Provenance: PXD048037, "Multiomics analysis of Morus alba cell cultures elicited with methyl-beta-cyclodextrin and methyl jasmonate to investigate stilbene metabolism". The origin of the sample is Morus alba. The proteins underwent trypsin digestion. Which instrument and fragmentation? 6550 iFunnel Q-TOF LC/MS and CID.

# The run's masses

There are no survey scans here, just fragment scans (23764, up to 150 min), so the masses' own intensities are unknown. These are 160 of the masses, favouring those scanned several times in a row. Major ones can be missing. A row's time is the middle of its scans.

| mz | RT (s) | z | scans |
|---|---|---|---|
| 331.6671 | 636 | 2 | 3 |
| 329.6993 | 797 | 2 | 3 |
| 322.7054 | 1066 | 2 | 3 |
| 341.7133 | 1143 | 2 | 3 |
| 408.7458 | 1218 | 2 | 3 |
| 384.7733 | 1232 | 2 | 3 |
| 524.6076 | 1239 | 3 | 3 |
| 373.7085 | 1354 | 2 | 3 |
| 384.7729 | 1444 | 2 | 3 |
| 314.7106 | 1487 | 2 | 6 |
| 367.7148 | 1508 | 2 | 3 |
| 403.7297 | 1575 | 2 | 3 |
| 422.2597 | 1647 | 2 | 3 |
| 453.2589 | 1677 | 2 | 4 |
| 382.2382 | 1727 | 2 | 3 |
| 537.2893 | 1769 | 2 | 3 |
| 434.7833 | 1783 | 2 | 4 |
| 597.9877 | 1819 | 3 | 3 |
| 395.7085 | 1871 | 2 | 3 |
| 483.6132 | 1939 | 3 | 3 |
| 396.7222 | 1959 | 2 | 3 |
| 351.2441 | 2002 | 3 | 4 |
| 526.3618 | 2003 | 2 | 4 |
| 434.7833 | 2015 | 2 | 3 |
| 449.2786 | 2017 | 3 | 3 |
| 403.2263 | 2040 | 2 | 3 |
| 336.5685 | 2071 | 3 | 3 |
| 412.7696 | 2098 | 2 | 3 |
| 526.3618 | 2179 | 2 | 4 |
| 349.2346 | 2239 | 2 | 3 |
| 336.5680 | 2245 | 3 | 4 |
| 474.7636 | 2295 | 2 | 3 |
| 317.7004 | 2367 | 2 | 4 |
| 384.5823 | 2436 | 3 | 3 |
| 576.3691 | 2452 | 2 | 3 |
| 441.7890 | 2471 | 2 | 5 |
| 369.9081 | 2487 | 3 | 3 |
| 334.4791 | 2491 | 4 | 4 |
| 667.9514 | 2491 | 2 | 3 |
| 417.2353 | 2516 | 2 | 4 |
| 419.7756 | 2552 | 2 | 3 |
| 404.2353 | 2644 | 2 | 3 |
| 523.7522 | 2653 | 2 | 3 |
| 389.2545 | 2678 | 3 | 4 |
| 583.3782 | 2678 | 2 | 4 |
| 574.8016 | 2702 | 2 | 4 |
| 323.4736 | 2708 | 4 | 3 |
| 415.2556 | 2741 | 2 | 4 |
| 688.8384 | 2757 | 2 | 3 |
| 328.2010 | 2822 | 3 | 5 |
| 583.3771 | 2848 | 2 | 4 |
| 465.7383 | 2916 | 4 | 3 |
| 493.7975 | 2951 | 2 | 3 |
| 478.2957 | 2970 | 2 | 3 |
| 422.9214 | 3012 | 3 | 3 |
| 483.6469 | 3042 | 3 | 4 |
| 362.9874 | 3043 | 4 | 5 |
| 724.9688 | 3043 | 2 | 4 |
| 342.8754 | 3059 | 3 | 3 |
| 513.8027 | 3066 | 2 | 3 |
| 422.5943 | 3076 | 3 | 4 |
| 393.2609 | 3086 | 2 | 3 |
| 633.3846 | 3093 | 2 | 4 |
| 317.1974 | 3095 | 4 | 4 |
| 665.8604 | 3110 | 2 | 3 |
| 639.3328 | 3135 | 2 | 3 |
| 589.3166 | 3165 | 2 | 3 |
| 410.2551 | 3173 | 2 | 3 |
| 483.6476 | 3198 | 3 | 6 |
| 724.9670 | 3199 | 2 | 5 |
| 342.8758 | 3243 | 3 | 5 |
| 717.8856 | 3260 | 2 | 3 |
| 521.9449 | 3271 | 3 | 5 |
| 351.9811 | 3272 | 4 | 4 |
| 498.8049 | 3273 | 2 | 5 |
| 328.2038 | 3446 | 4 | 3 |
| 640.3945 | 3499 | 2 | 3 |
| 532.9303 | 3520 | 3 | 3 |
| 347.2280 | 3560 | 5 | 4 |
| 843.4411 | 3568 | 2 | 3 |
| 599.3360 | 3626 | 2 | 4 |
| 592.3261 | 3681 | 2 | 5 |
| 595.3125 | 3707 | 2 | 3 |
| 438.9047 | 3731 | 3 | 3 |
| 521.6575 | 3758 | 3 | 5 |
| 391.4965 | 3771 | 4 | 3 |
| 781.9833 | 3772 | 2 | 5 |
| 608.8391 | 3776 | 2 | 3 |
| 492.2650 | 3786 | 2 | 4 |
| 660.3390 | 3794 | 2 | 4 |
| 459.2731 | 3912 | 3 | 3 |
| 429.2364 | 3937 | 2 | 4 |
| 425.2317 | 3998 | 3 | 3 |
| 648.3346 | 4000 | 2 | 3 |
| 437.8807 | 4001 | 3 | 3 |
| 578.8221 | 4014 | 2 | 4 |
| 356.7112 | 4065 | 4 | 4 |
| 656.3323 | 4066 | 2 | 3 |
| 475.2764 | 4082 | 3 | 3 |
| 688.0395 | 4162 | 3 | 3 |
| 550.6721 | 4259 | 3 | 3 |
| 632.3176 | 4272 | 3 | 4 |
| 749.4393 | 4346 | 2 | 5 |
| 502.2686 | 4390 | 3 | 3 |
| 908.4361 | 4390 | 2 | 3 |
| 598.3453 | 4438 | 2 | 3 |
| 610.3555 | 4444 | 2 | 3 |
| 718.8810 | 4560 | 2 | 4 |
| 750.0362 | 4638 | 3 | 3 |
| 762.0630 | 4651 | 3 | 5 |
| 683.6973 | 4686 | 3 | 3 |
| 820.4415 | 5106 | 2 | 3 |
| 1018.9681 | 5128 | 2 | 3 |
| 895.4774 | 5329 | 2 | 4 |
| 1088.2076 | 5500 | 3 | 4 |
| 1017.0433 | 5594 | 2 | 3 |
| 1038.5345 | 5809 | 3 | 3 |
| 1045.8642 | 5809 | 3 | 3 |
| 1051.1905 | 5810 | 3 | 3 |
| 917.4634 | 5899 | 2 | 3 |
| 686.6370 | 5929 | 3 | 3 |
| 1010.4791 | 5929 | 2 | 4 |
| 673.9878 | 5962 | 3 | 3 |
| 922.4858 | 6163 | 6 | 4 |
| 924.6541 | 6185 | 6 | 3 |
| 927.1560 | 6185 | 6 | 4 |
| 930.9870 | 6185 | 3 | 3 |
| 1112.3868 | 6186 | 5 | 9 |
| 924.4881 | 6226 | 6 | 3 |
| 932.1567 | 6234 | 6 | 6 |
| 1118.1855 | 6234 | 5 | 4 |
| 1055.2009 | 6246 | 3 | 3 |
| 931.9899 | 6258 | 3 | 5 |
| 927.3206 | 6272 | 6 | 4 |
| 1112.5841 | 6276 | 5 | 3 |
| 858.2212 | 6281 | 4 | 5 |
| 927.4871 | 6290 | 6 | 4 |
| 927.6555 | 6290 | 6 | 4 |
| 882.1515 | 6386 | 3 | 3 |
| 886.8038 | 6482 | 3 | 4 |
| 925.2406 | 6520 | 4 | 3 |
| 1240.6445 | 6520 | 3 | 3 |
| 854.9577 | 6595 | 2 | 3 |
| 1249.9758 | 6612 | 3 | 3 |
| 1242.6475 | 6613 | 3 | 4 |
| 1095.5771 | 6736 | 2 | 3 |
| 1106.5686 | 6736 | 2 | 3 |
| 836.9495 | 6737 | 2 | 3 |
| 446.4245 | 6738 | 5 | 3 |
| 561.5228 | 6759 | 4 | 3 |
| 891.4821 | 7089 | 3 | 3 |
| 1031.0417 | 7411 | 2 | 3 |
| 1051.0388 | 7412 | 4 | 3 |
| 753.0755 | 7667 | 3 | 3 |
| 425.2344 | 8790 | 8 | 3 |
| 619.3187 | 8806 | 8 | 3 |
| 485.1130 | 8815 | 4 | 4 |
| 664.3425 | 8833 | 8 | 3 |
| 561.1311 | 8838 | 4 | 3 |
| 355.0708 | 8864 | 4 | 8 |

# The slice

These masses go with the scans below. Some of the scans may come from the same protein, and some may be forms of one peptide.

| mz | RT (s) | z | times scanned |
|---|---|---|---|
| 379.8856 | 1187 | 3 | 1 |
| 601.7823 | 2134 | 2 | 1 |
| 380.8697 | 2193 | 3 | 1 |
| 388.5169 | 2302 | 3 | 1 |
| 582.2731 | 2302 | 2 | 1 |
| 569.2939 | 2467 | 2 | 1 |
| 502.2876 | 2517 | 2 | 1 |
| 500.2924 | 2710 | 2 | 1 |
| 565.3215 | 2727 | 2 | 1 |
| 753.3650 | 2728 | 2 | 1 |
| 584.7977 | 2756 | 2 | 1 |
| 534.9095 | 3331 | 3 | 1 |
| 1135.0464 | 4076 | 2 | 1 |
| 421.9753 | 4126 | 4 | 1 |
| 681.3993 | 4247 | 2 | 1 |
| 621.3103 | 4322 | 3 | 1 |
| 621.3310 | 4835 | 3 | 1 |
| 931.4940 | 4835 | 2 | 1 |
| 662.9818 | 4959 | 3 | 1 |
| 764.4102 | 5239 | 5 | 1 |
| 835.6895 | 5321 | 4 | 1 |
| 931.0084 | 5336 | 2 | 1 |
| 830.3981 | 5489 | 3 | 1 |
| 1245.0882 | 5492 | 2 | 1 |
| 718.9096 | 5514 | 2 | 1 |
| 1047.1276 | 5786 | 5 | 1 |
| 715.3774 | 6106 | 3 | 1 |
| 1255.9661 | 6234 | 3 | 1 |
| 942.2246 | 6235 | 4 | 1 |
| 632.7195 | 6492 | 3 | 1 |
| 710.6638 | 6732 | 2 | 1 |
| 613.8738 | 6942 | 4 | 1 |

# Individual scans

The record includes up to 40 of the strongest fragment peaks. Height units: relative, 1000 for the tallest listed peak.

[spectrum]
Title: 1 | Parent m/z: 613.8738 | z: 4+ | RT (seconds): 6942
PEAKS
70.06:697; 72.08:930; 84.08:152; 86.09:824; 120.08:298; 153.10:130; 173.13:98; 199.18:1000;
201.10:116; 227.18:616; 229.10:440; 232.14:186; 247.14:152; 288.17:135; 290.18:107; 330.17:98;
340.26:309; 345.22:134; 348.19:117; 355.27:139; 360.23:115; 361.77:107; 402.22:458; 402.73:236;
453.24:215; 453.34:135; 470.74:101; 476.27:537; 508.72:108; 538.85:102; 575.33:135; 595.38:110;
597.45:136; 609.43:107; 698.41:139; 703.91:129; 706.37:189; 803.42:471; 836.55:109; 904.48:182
Fragment matches:
232.14  y2 +GR
345.22  y3 +L
476.27  y4 +M
575.33  y5 +V
288.17  y5(2+)
706.37  y6 +M
803.42  y7 +P
402.22  y7(2+)
904.48  y8 +T
227.18  b2 +LI
340.26  b3 +L
453.34  b4 +L
609.43  b6 +GV
836.55  b8 +IN
199.18  a2
201.10  internal PM-28
229.10  internal PM
247.14  internal FV
348.19  internal FVT
70.06  imm. P
72.08  imm. V
86.09  imm. L/I
120.08  imm. F
Shortlist: {"LILLGVINKPLQFVTPMVMLGR": 0.99}
From: Cinnamyl alcohol dehydrogenase (CAD1, A0A679C7U4, Morus alba)

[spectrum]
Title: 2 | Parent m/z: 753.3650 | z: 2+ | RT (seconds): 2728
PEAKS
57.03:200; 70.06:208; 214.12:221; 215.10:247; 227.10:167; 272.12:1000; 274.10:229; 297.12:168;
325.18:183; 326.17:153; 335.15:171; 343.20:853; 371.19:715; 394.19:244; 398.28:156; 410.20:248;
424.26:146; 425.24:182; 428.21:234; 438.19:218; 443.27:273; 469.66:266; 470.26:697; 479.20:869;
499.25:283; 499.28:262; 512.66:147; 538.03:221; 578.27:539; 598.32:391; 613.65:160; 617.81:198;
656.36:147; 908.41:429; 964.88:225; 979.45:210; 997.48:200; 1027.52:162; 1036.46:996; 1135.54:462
Fragment matches:
335.15  y2 +C[+57.0215]R
479.20  y4 +GS
578.27  y5 +V
908.41  y8 +GC[+57.0215]L
979.45  y9 +A
1036.46  y10 +G
1135.54  y11 +V
617.81  y12(2+) +V
272.12  b3 +VGD
371.19  b4 +V
470.26  b5 +V
598.32  b7 +GA
1027.52  b11
343.20  a4
Shortlist: {"VGDVVGAGC[+57.0215]LVGSC[+57.0215]R": 0.99}
From: Cinnamyl alcohol dehydrogenase (CAD1, A0A679C7U4, Morus alba)

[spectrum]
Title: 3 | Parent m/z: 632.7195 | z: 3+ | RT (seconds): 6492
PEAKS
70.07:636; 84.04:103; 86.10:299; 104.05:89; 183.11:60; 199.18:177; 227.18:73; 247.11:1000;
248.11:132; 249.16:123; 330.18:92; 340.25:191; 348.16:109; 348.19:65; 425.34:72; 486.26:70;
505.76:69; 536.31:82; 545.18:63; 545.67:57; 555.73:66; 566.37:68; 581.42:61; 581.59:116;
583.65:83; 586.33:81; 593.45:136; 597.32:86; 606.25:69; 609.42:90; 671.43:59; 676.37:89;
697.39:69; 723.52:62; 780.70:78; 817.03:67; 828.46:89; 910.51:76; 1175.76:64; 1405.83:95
Fragment matches:
247.11  y2 +PM
348.16  y3 +T
227.18  b2 +LI
340.25  b3 +L
199.18  a2
330.18  internal FVT-18
348.19  internal FVT
70.07  imm. P
84.04  imm. Q-17
86.10  imm. L/I
104.05  imm. M
Shortlist: {"LILLGVINKPLQFVTPM": 0.70}
From: Cinnamyl alcohol dehydrogenase (CAD1, A0A679C7U4, Morus alba), if the peptide is right

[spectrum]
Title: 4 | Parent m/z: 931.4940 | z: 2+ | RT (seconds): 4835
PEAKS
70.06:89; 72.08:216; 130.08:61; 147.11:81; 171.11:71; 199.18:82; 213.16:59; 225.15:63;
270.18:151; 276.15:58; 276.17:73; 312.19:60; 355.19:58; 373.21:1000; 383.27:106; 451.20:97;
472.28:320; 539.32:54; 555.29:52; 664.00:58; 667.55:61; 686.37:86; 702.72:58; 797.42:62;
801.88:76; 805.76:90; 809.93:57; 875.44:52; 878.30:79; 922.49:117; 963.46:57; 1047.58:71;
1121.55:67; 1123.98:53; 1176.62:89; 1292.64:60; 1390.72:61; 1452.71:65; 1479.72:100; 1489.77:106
Fragment matches:
147.11  y1 +K
373.21  y3 +PE
472.28  y4 +V
1047.58  y9
1176.62  y10 +E
1479.72  y13 +SSE
171.11  b2 +LG
270.18  b3 +V
383.27  b4 +L
686.37  b7 +SSE
1390.72  b13
1489.77  b14 +V
130.08  y1-17
355.19  y3-18
539.32  b6-18
922.49  prec-18(2+)
213.16  internal VL
70.06  imm. P
72.08  imm. V
Shortlist: {"LGVLSSEEFDTLVVPEK": 0.99}
From: fumarate hydratase (L484_007482, W9RTY2, Morus notabilis)

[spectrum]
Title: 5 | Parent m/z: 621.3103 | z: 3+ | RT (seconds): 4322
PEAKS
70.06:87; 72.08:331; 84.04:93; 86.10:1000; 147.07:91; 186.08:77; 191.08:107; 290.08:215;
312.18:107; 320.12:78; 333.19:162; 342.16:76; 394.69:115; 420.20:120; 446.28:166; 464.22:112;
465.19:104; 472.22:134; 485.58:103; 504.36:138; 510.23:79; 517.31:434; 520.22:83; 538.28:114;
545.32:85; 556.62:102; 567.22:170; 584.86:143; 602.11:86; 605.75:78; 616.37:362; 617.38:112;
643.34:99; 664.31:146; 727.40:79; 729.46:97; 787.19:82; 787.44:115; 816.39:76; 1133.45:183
Fragment matches: none made
Shortlist: unassigned

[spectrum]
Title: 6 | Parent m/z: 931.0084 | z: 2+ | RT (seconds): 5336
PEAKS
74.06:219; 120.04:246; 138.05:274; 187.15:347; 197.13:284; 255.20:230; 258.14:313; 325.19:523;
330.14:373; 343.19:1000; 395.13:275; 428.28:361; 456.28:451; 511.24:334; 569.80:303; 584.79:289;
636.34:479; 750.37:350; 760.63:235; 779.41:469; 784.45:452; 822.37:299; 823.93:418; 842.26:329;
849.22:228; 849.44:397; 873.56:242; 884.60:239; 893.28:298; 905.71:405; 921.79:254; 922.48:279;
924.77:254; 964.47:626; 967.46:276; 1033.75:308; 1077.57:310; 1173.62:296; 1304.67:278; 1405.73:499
Fragment matches:
636.34  y5
750.37  y6 +N
849.44  y7 +V
964.47  y8 +D
1077.57  y9 +L
1304.67  y11 +NL
1405.73  y12 +T
823.93  y15(2+) +AGI
343.19  b4
456.28  b5 +I
784.45  b8 +TNL
258.14  y2-18
1173.62  y10-17
779.41  y14-18(2+)
197.13  b2-18
325.19  b4-18
428.28  a5
922.48  prec-17(2+)
74.06  imm. T
Shortlist: {"ITAGITNLLDVNFNVEK": 0.99}
From: Acylpyruvase FAHD1 (L484_007204, W9SF71, Morus notabilis)

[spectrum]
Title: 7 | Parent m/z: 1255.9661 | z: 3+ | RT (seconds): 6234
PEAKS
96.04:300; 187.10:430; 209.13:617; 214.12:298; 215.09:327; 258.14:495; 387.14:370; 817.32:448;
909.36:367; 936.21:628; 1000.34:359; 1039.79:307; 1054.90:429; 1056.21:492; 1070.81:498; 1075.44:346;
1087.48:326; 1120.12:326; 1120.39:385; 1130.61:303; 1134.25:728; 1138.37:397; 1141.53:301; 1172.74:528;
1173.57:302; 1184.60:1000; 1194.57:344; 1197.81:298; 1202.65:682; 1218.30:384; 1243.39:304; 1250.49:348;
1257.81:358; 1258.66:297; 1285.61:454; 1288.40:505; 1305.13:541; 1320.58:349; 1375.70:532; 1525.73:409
Fragment matches:
1184.60  y30(3+)
187.10  a2
Shortlist: {"DVPC[+57.0215]ETDQLSHVYTFILRPDATYTILIDNVEK": 0.60}
From: Calreticulin (L484_004111, W9RAX3, Morus notabilis), if the peptide is right

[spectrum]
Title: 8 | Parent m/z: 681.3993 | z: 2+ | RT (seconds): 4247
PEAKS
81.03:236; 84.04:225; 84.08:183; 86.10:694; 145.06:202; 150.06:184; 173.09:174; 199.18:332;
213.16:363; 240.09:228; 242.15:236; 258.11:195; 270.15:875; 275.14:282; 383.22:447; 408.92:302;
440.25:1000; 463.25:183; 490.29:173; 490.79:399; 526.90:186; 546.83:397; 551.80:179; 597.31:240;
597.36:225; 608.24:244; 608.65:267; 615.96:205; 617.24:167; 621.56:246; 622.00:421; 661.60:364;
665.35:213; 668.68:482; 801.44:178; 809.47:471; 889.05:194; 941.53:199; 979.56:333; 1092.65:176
Fragment matches: none made
Shortlist: no reliable match

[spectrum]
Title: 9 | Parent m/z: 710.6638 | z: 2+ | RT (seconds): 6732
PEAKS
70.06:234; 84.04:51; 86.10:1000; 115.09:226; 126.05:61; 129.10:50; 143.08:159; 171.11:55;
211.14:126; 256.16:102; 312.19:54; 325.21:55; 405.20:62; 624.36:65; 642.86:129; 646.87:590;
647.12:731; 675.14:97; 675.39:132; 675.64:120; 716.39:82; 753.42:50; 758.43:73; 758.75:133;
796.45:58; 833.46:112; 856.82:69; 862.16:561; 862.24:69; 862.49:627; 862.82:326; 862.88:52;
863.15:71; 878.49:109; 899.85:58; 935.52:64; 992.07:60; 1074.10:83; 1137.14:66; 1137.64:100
Fragment matches: none made
Shortlist: none found

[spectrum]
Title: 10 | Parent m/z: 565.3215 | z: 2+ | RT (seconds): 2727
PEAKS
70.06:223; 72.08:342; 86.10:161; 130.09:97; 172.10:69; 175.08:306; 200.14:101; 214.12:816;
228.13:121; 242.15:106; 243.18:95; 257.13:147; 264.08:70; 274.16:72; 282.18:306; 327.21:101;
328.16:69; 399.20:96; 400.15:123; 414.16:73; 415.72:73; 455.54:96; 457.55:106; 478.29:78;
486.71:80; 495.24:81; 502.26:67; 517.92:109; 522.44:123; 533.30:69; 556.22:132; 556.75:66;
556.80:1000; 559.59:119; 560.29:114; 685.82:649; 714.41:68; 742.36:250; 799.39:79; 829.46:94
Fragment matches: none made
Shortlist: no confident match

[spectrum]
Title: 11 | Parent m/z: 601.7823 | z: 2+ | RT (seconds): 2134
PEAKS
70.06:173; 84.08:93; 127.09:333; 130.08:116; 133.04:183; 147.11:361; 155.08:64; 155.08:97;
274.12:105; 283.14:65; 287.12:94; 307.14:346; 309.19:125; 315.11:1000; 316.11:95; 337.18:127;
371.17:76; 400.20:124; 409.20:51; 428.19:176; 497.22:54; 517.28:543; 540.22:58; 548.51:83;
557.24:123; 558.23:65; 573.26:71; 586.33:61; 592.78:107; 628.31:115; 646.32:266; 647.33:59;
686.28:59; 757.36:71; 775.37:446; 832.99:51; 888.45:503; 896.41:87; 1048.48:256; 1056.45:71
Fragment matches:
147.11  y1 +K
307.14  y2 +C[+57.0215]
517.28  y4 +PI
646.32  y5 +E
775.37  y6 +E
888.45  y7 +L
1048.48  y8 +C[+57.0215]
573.26  y9(2+) +P
155.08  b2 +GP
315.11  b3 +C[+57.0215]
428.19  b4 +L
557.24  b5 +E
686.28  b6 +E
896.41  b8 +PI
1056.45  b9 +C[+57.0215]
628.31  y5-18
757.36  y6-18
127.09  a2
287.12  a3
400.20  a4
592.78  prec-18(2+)
371.17  internal PC[+57.0215]L
70.06  imm. P
Shortlist: {"GPC[+57.0215]LEEPIC[+57.0215]K": 0.99}
From: PLAT domain-containing protein (L484_003952, W9RJ27, Morus notabilis)

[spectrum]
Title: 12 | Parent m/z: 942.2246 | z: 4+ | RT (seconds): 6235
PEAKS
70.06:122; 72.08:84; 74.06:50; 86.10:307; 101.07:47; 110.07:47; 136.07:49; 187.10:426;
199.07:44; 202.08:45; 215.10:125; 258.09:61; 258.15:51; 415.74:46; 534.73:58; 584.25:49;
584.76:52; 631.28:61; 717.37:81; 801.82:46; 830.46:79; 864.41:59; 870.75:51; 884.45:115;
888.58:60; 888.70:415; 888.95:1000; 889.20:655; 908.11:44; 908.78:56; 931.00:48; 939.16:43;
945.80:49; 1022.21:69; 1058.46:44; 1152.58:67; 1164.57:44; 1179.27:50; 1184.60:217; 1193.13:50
Fragment matches:
717.37  y6
830.46  y7 +L
415.74  y7(2+)
931.00  y16(2+)
1193.13  y20(2+)
1022.21  y26(3+)
1184.60  y30(3+)
888.70  y30(4+)
215.10  b2 +DV
1058.46  b9
908.11  b23(3+)
187.10  a2
70.06  imm. P
72.08  imm. V
86.10  imm. L/I
110.07  imm. H
136.07  imm. Y
888.95  y30(4+) M+1
889.20  y30(4+) M+2
Shortlist: {"DVPC[+57.0215]ETDQLSHVYTFILRPDATYTILIDNVEK": 0.90}
From: Calreticulin (L484_004111, W9RAX3, Morus notabilis)

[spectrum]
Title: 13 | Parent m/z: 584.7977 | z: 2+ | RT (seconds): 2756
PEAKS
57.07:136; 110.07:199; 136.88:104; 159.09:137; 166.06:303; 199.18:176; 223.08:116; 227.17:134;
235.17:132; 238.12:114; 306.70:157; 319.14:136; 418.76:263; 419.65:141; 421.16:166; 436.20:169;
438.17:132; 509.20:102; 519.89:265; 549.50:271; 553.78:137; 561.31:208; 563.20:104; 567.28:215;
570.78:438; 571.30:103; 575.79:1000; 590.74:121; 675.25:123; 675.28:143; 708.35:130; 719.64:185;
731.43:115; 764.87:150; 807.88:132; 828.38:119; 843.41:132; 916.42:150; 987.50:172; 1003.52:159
Fragment matches:
561.31  y4
731.43  y6 +AV
1003.52  y9 +GNT
166.06  b1 +[+27.9949]-H
223.08  b2 +G
438.17  b4 +NT
509.20  b5 +A
575.79  prec-18(2+)
110.07  imm. H
159.09  imm. W
Shortlist: {"[+27.9949]-HGNTAVSWIR": 0.85}
From: Peroxidase (L484_024421, W9SLL6, Morus notabilis)

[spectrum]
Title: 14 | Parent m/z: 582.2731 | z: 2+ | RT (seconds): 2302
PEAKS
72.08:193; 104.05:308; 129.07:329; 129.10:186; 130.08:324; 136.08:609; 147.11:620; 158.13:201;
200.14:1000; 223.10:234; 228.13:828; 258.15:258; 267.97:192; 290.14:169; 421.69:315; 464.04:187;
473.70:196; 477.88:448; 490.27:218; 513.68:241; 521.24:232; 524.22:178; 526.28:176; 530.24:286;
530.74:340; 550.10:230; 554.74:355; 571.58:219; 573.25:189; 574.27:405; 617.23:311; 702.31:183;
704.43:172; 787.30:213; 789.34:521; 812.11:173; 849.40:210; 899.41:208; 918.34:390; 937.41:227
Fragment matches:
147.11  y1 +K
789.34  y6
228.13  b2 +NL
918.34  b7
129.10  y1-18
200.14  a2
72.08  imm. V
104.05  imm. M
Shortlist: {"NLFHDC[+57.0215]MVK": 0.95}
From: Peroxidase (L484_024421, W9SLL6, Morus notabilis)

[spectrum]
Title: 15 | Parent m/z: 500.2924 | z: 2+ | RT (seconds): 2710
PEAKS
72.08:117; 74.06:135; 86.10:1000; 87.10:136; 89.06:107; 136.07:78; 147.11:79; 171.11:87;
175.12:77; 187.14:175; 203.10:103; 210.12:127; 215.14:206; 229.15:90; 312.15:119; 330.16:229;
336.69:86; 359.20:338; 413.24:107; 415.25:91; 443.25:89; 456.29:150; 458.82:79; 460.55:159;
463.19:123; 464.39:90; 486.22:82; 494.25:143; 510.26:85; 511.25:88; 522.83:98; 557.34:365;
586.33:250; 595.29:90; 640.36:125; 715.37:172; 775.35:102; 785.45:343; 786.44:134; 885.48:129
Fragment matches:
175.12  y1 +R
456.29  y4 +LAP
557.34  y5 +T
336.69  y6(2+) +D
785.45  y7 +L
215.14  b2 +TL
443.25  b4 +LD
74.06  a1
187.14  a2
415.25  a4
86.10  imm. L/I
Shortlist: {"TLLDTLAPR": 0.90}
From: Multiple C2 and transmembrane domain-containing protein 2 (L484_025462, W9RZE5, Morus notabilis)

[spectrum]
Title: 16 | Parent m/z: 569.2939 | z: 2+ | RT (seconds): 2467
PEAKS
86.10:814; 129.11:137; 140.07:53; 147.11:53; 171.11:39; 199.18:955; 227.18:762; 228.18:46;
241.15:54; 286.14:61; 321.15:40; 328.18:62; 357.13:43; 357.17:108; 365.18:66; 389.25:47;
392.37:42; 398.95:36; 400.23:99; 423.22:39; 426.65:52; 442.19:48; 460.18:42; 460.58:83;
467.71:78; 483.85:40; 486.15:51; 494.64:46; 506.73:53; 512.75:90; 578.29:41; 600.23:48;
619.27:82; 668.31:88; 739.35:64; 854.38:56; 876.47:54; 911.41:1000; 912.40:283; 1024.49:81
Fragment matches:
147.11  y1 +K
739.35  y7
911.41  y9 +GD
1024.49  y10 +L
512.75  y10(2+)
227.18  b2 +LL
199.18  a2
286.14  internal LGD
86.10  imm. L/I
Shortlist: {"LLGDASASFEK": 0.99}
From: fumarate hydratase (L484_007482, W9RTY2, Morus notabilis)

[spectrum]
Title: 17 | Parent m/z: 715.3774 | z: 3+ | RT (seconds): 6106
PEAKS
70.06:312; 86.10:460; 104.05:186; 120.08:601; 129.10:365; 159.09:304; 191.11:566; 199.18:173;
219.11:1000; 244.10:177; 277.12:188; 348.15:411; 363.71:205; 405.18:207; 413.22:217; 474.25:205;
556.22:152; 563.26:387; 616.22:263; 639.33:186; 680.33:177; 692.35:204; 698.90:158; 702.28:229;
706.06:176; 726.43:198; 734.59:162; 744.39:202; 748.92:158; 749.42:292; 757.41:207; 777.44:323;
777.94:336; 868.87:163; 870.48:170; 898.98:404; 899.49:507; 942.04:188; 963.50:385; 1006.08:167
Fragment matches:
413.22  y3 +THR
726.43  y6 +SIL
363.71  y6(2+)
748.92  y13(2+)
777.44  y14(2+) +G
870.48  y15(2+) +W
898.98  y16(2+) +G
963.50  y17(2+) +E
219.11  b2 +AF
405.18  b4 +EG
191.11  a2
86.10  imm. L/I
120.08  imm. F
159.09  imm. W
777.94  y14(2+) M+1
899.49  y16(2+) M+1
Shortlist: {"AFEGWGTNESLIISILTHR": 0.90}
From: Annexin (L484_022108, W9QYY2, Morus notabilis)

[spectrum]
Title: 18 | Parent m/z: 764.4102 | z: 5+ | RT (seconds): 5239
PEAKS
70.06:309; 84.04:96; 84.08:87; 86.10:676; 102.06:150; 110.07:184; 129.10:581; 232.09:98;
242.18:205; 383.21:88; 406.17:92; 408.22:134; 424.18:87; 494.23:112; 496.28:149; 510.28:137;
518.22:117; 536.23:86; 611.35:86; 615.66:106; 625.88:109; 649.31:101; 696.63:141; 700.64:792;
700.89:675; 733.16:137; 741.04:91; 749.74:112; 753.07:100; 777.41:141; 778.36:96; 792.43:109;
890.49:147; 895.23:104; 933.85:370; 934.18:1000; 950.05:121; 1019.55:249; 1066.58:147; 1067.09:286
Fragment matches:
611.35  y11(2+)
1066.58  y19(2+)
933.85  y26(3+)
242.18  b2 +LK
777.41  b7
890.49  b8 +L
1019.55  b9 +E
510.28  b9(2+)
536.23  internal PTSSY
649.31  internal PTSSYL
70.06  imm. P
84.04  imm. E-18
84.08  imm. K-17
86.10  imm. L/I
102.06  imm. E
110.07  imm. H
934.18  y26(3+) M+1
1067.09  y19(2+) M+1
Shortlist: {"LKPTSSYLEPGGTIEIPHPLESLHHEVELAVVIGR": 0.60}
From: Acylpyruvase FAHD1 (L484_007204, W9SF71, Morus notabilis), if the peptide is right

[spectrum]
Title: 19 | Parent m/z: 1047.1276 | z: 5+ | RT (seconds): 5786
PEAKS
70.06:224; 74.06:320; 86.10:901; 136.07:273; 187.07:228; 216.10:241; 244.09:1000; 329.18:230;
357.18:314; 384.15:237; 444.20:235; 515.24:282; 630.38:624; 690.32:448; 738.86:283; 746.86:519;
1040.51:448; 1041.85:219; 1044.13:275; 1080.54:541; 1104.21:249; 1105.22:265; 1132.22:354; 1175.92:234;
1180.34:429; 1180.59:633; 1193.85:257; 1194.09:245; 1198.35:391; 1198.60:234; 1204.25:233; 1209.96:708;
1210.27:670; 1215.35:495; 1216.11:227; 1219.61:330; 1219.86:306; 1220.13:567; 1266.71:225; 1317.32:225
Fragment matches: none made
Shortlist: no confident match

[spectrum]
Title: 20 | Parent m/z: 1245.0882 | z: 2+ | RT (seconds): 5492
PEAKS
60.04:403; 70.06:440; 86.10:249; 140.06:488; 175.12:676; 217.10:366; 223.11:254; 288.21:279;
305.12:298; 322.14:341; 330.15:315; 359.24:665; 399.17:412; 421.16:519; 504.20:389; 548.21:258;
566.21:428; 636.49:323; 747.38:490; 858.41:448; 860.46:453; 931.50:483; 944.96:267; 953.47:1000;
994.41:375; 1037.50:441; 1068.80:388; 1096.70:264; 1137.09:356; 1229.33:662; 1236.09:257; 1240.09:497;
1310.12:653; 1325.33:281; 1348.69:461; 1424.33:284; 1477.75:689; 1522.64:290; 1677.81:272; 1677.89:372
Fragment matches:
175.12  y1 +R
359.24  y3 +AL
747.38  y6 +C[+57.0215]DL
860.46  y7 +L
931.50  y8 +A
1348.69  y12
1477.75  y13 +E
953.47  y17(2+)
944.96  y17-17(2+)
1037.50  y19-18(2+)
217.10  b2-18
566.21  b5-18
1236.09  prec-18(2+)
330.15  internal PMT
70.06  imm. P
86.10  imm. L/I
Shortlist: {"FSYGEPMTVESTTQALC[+57.0215]DLALR": 0.90}
From: Proteasome subunit alpha type (L484_024735, W9RD00, Morus notabilis)

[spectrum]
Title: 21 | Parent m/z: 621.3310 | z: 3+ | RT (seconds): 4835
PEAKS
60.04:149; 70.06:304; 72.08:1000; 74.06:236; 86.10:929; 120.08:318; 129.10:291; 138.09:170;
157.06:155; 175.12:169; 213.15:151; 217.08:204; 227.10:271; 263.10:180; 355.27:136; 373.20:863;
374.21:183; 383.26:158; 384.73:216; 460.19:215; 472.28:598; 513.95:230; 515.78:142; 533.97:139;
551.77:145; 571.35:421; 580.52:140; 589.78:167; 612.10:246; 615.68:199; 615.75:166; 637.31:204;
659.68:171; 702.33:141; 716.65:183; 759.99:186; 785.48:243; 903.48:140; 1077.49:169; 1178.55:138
Same neutral mass as scan 4, at another charge and at about the same time. Recurring here: scan 4's b4, y3 and y4.
Fragment matches:
74.06  y1(2+) +K
373.20  y3 +PE
472.28  y4 +V
571.35  y5 +V
785.48  y7 +TL
383.26  b4
1077.49  b10
1178.55  b11 +T
129.10  y1-18
384.73  y7-17(2+)
515.78  y9-17(2+)
355.27  a4
227.10  internal PE
263.10  internal FD
60.04  imm. S
70.06  imm. P
72.08  imm. V
86.10  imm. L/I
120.08  imm. F
Shortlist: {"LGVLSSEEFDTLVVPEK": 0.90}
From: fumarate hydratase (L484_007482, W9RTY2, Morus notabilis)

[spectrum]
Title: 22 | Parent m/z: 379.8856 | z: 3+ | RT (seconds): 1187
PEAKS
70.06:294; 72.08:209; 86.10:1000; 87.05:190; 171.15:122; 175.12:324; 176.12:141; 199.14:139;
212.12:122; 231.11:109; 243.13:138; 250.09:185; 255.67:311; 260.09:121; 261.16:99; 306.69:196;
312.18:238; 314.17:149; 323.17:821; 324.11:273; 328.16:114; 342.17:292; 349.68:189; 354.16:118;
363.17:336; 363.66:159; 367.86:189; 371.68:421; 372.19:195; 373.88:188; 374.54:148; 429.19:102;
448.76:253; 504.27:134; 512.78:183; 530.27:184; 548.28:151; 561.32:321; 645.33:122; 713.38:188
Fragment matches:
175.12  y1 +R
312.18  y2 +H
512.78  y8(2+)
243.13  b2 +IE
713.38  b6
504.27  y8-17(2+)
373.88  prec-18(3+)
86.10  imm. L/I
87.05  imm. N
Shortlist: {"IEKDNLLHR": 0.99}
From: isopentenyl-diphosphate Delta-isomerase (IDI, A0A0M4LB00, Morus alba)

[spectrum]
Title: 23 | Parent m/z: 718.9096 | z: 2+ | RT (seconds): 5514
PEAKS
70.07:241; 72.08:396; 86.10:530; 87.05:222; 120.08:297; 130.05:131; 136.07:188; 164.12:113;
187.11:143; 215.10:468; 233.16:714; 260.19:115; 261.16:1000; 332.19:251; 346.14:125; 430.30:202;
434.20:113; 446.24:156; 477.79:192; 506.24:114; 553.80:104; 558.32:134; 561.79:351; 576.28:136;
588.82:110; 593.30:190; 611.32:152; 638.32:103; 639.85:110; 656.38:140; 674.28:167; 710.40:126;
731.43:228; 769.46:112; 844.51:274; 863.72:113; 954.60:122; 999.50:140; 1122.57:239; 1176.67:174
Fragment matches:
260.19  y2 +IK
430.30  y4 +GI
731.43  y7 +TEA
844.51  y8 +L
1176.67  y11 +ANF
588.82  y11(2+)
261.16  b2 +FL
332.19  b3 +A
446.24  b4 +N
593.30  b5 +F
576.28  b5-17
233.16  a2
710.40  prec-17(2+)
86.10  imm. L/I
87.05  imm. N
120.08  imm. F
Shortlist: {"FLANFLTEAGIIK": 0.99}
From: Small ribosomal subunit protein bS18c (L484_009617, W9RTR0, Morus notabilis)

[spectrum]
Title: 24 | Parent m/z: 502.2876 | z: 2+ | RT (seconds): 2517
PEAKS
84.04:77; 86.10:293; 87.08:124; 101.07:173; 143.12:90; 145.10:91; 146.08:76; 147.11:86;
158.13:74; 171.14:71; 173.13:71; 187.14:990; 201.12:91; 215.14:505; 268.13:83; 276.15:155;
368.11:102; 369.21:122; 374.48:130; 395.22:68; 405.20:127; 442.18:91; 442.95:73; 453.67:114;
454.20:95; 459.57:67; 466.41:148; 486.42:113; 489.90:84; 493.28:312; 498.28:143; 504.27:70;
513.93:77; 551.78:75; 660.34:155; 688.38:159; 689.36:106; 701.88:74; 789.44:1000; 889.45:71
Fragment matches:
147.11  y1 +K
276.15  y2 +E
405.20  y3 +E
504.27  y4 +V
688.38  y6 +AL
789.44  y7 +T
395.22  y7(2+)
215.14  b2 +TL
369.21  b4-18
187.14  a2
493.28  prec-18(2+)
84.04  imm. E-18
86.10  imm. L/I
Shortlist: {"TLTALVEEK": 0.99}
From: Naringenin,2-oxoglutarate 3-dioxygenase (F3H, A0A1D8KVT4, Morus alba)

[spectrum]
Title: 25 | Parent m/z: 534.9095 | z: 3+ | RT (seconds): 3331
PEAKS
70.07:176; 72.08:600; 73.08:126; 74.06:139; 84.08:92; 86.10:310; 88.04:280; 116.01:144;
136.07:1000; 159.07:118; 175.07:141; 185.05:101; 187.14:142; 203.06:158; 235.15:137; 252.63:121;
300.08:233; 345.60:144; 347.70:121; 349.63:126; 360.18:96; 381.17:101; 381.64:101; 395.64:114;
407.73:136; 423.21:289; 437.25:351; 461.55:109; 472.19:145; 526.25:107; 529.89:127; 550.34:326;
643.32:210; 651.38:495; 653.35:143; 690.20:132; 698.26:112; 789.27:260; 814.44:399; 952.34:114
Fragment matches:
437.25  y3 +YVR
550.34  y4 +I
651.38  y5 +T
814.44  y6 +Y
407.73  y6(2+)
643.32  y10(2+)
203.06  b2 +DS
690.20  b6
789.27  b7 +V
952.34  b8 +Y
185.05  b2-18
300.08  b3-18
88.04  a1
175.07  a2
472.19  internal PDC[+57.0215]V
70.07  imm. P
72.08  imm. V
74.06  imm. T
86.10  imm. L/I
136.07  imm. Y
73.08  imm. V M+1
Shortlist: {"DSDPDC[+57.0215]VYTIYVR": 0.99}
From: PLAT domain-containing protein (L484_003952, W9RJ27, Morus notabilis)

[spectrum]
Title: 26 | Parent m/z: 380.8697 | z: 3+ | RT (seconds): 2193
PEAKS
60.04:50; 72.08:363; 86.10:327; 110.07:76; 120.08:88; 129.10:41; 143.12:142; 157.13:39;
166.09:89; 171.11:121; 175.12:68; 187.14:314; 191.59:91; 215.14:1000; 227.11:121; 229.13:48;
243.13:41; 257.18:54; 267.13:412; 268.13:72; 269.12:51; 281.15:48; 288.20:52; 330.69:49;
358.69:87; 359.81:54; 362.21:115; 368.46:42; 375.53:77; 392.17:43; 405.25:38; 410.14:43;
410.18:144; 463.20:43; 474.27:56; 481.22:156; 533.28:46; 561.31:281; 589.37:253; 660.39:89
Against scan 13, this peptide measures about 27.99 Da lighter. Shared peaks include that scan's y4. Moved by the same mass: scan 13's b4 to 410.18, b5 to 481.22.
Fragment matches:
175.12  y1 +R
288.20  y2 +I
474.27  y3 +W
561.31  y4 +S
660.39  y5 +V
330.69  y5(2+)
410.18  b4
481.22  b5 +A
229.13  y3-17(2+)
392.17  b4-18
463.20  b5-18
60.04  imm. S
72.08  imm. V
86.10  imm. L/I
110.07  imm. H
Shortlist: {"HGNTAVSWIR": 0.99}
From: Peroxidase (L484_024421, W9SLL6, Morus notabilis)

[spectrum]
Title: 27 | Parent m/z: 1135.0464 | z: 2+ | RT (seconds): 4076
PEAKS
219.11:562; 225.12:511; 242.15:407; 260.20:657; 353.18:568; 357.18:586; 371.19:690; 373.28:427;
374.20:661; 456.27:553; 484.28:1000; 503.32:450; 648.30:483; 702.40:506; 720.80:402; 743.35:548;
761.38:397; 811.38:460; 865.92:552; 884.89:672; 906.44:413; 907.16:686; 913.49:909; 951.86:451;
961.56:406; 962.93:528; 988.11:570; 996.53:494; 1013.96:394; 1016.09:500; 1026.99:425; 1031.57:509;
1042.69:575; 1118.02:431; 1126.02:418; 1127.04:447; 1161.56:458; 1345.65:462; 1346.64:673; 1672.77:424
Fragment matches:
260.20  y2 +IK
373.28  y3 +I
702.40  y6 +AEE
913.49  y8 +PN
1345.65  y12
1013.96  y17(2+)
371.19  b3 +ELQ
484.28  b4 +L
761.38  b6 +NY
884.89  y15-17(2+)
225.12  b2-18
353.18  b3-18
906.44  b7-18
1126.02  prec-18(2+)
Shortlist: {"ELQLNYYANSC[+57.0215]PNAEEIIK": 0.99}
From: Peroxidase (L484_024421, W9SLL6, Morus notabilis)

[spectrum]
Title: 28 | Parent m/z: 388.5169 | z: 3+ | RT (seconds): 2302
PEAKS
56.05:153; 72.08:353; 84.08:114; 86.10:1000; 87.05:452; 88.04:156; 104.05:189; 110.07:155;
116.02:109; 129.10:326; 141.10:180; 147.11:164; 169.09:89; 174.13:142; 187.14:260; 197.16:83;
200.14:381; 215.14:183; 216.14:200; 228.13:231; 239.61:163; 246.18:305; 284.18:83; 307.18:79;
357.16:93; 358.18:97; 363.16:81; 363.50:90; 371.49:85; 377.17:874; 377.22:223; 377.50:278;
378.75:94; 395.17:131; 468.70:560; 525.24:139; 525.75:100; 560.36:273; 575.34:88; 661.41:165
Fragment matches:
147.11  y1 +K
246.18  y2 +V
377.22  y3 +M
395.17  y6(2+) +HDC[+57.0215]
468.70  y7(2+) +F
525.24  y8(2+) +L
228.13  b2 +NL
129.10  y1-18
358.18  b3-17
87.05  a1
200.14  a2
72.08  imm. V
84.08  imm. K-17
86.10  imm. L/I
88.04  imm. D
104.05  imm. M
110.07  imm. H
Shortlist: {"NLFHDC[+57.0215]MVK": 0.99}
From: Peroxidase (L484_024421, W9SLL6, Morus notabilis)

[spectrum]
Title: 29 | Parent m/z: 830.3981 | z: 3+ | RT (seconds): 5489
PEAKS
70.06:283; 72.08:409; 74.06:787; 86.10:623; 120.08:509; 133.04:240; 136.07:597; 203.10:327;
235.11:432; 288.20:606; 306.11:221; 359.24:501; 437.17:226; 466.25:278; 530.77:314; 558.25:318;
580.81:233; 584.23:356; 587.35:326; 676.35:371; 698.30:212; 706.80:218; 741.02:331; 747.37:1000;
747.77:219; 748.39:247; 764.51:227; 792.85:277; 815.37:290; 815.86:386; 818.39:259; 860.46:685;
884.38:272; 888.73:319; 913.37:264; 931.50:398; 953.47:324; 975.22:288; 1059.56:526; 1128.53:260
Same neutral mass as scan 20, at another charge and at about the same time. Shared peaks include scan 20's y3, y6, y7, y8 and y17(2+).
Fragment matches:
288.20  y2 +LR
359.24  y3 +A
587.35  y5 +DL
747.37  y6 +C[+57.0215]
860.46  y7 +L
931.50  y8 +A
466.25  y8(2+)
1059.56  y9 +Q
580.81  y10(2+) +T
953.47  y17(2+)
235.11  b2 +FS
584.23  b5 +YGE
913.37  b8 +PMT
437.17  b4-18
558.25  internal PMTVE
70.06  imm. P
72.08  imm. V
74.06  imm. T
86.10  imm. L/I
120.08  imm. F
133.04  imm. C(cam)
136.07  imm. Y
Shortlist: {"FSYGEPMTVESTTQALC[+57.0215]DLALR": 0.99}
From: Proteasome subunit alpha type (L484_024735, W9RD00, Morus notabilis)

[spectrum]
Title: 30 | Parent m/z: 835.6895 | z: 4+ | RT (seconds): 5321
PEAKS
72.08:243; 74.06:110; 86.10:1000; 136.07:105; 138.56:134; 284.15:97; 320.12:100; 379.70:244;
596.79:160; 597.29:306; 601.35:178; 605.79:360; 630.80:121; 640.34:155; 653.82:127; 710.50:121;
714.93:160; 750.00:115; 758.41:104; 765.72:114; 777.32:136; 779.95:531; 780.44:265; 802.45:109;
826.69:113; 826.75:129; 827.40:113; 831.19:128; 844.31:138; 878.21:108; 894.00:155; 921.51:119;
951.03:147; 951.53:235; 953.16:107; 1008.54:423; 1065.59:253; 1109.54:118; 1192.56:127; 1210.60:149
Fragment matches: none made
Shortlist: none found

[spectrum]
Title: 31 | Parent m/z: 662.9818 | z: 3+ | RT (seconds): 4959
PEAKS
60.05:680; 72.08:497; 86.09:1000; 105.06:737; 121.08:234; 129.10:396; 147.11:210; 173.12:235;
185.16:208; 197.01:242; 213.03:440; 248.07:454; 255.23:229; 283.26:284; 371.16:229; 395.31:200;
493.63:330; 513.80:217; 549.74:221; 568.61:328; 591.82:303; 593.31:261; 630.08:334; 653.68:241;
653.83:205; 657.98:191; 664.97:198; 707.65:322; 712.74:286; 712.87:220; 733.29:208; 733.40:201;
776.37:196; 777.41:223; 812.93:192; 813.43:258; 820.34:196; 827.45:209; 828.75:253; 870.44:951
Fragment matches: none made
Shortlist: unassigned

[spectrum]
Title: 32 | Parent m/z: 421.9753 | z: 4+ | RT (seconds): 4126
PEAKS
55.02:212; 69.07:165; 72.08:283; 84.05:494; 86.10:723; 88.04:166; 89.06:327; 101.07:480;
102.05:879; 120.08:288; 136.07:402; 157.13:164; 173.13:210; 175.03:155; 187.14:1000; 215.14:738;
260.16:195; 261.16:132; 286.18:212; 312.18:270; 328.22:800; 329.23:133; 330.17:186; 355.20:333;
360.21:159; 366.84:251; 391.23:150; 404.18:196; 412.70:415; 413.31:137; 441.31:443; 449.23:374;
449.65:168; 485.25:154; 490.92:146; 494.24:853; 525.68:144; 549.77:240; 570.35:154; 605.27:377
Fragment matches:
312.18  y2 +HR
449.23  y3 +H
355.20  y5(2+) +FL
412.70  y6(2+) +D
494.24  y7(2+) +Y
490.92  y11(3+)
215.14  b2 +TL
328.22  b3 +L
441.31  b4 +L
570.35  b5 +E
485.25  y7-18(2+)
549.77  y8-17(2+)
187.14  a2
413.31  a4
261.16  internal FL
84.05  imm. E-18
86.10  imm. L/I
88.04  imm. D
101.07  imm. Q
102.05  imm. E
120.08  imm. F
136.07  imm. Y
Shortlist: {"TLLLEQYDFLHHR": 0.99}
From: Putative sarcosine oxidase (L484_019852, W9S9T8, Morus notabilis)

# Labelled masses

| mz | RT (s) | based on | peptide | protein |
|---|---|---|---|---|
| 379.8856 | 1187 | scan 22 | IEKDNLLHR | IDI |
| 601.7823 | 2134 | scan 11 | GPC[+57.0215]LEEPIC[+57.0215]K | PLAT domain-containing protein (W9RJ27) |
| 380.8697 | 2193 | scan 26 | HGNTAVSWIR | Peroxidase (W9SLL6) |
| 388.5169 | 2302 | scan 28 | NLFHDC[+57.0215]MVK | Peroxidase (W9SLL6) |
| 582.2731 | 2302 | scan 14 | NLFHDC[+57.0215]MVK | Peroxidase (W9SLL6) |
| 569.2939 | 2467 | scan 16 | LLGDASASFEK | fumarate hydratase (W9RTY2) |
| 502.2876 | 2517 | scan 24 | TLTALVEEK | F3H |
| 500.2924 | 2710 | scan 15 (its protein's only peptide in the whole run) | TLLDTLAPR | Multiple C2 and transmembrane domain-containing protein 2 (W9RZE5) (rests on one peptide) |
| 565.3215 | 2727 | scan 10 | not assigned | - |
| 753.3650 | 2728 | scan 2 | VGDVVGAGC[+57.0215]LVGSC[+57.0215]R | CAD1 |
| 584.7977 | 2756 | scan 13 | [+27.9949]-HGNTAVSWIR | Peroxidase (W9SLL6) |
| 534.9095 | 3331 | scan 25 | DSDPDC[+57.0215]VYTIYVR | PLAT domain-containing protein (W9RJ27) |
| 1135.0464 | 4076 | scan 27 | ELQLNYYANSC[+57.0215]PNAEEIIK | Peroxidase (W9SLL6) |
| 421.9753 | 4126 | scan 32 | TLLLEQYDFLHHR | Putative sarcosine oxidase (W9S9T8) |
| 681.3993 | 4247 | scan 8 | not assigned | - |
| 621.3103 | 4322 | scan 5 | not assigned | - |
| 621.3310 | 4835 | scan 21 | LGVLSSEEFDTLVVPEK | fumarate hydratase (W9RTY2) |
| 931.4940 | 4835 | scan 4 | LGVLSSEEFDTLVVPEK | fumarate hydratase (W9RTY2) |
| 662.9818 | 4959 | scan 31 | not assigned | - |
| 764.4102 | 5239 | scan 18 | LKPTSSYLEPGGTIEIPHPLESLHHEVELAVVIGR (uncertain) | Acylpyruvase FAHD1 (W9SF71), if the peptide is right |
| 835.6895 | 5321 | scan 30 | not assigned | - |
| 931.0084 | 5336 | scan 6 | ITAGITNLLDVNFNVEK | Acylpyruvase FAHD1 (W9SF71) |
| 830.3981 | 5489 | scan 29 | FSYGEPMTVESTTQALC[+57.0215]DLALR | Proteasome subunit alpha type (W9RD00) |
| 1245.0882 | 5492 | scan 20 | FSYGEPMTVESTTQALC[+57.0215]DLALR | Proteasome subunit alpha type (W9RD00) |
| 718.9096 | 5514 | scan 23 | FLANFLTEAGIIK | Small ribosomal subunit protein bS18c (W9RTR0) |
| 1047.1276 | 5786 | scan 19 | not assigned | - |
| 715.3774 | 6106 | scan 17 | AFEGWGTNESLIISILTHR | Annexin (W9QYY2) |
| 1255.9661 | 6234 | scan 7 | DVPC[+57.0215]ETDQLSHVYTFILRPDATYTILIDNVEK (uncertain) | Calreticulin (W9RAX3), if the peptide is right |
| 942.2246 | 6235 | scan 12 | DVPC[+57.0215]ETDQLSHVYTFILRPDATYTILIDNVEK | Calreticulin (W9RAX3) |
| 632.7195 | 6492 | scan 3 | LILLGVINKPLQFVTPM (uncertain) | CAD1, if the peptide is right |
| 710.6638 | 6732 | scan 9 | not assigned | - |
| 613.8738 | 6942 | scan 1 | LILLGVINKPLQFVTPMVMLGR | CAD1 |

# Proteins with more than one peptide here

- Scans 1 and 2: 2 peptides of Cinnamyl alcohol dehydrogenase (CAD1, A0A679C7U4, Morus alba). These scans cover residues 87-101 and 271-292 of its 357 residues. Scan 3 may belong here too.
- Scans 4, 16 and 21: 2 peptides of fumarate hydratase (L484_007482, W9RTY2, Morus notabilis). These scans cover residues 405-415 and 472-488 of its 494 residues.
- Scans 11 and 25: 2 peptides of PLAT domain-containing protein (L484_003952, W9RJ27, Morus notabilis). These scans cover residues 23-35 and 91-100 of its 190 residues.
- Scans 13, 14, 26, 27 and 28: 3 peptides of Peroxidase (L484_024421, W9SLL6, Morus notabilis). These scans cover residues 30-48 and 58-76 of its 327 residues.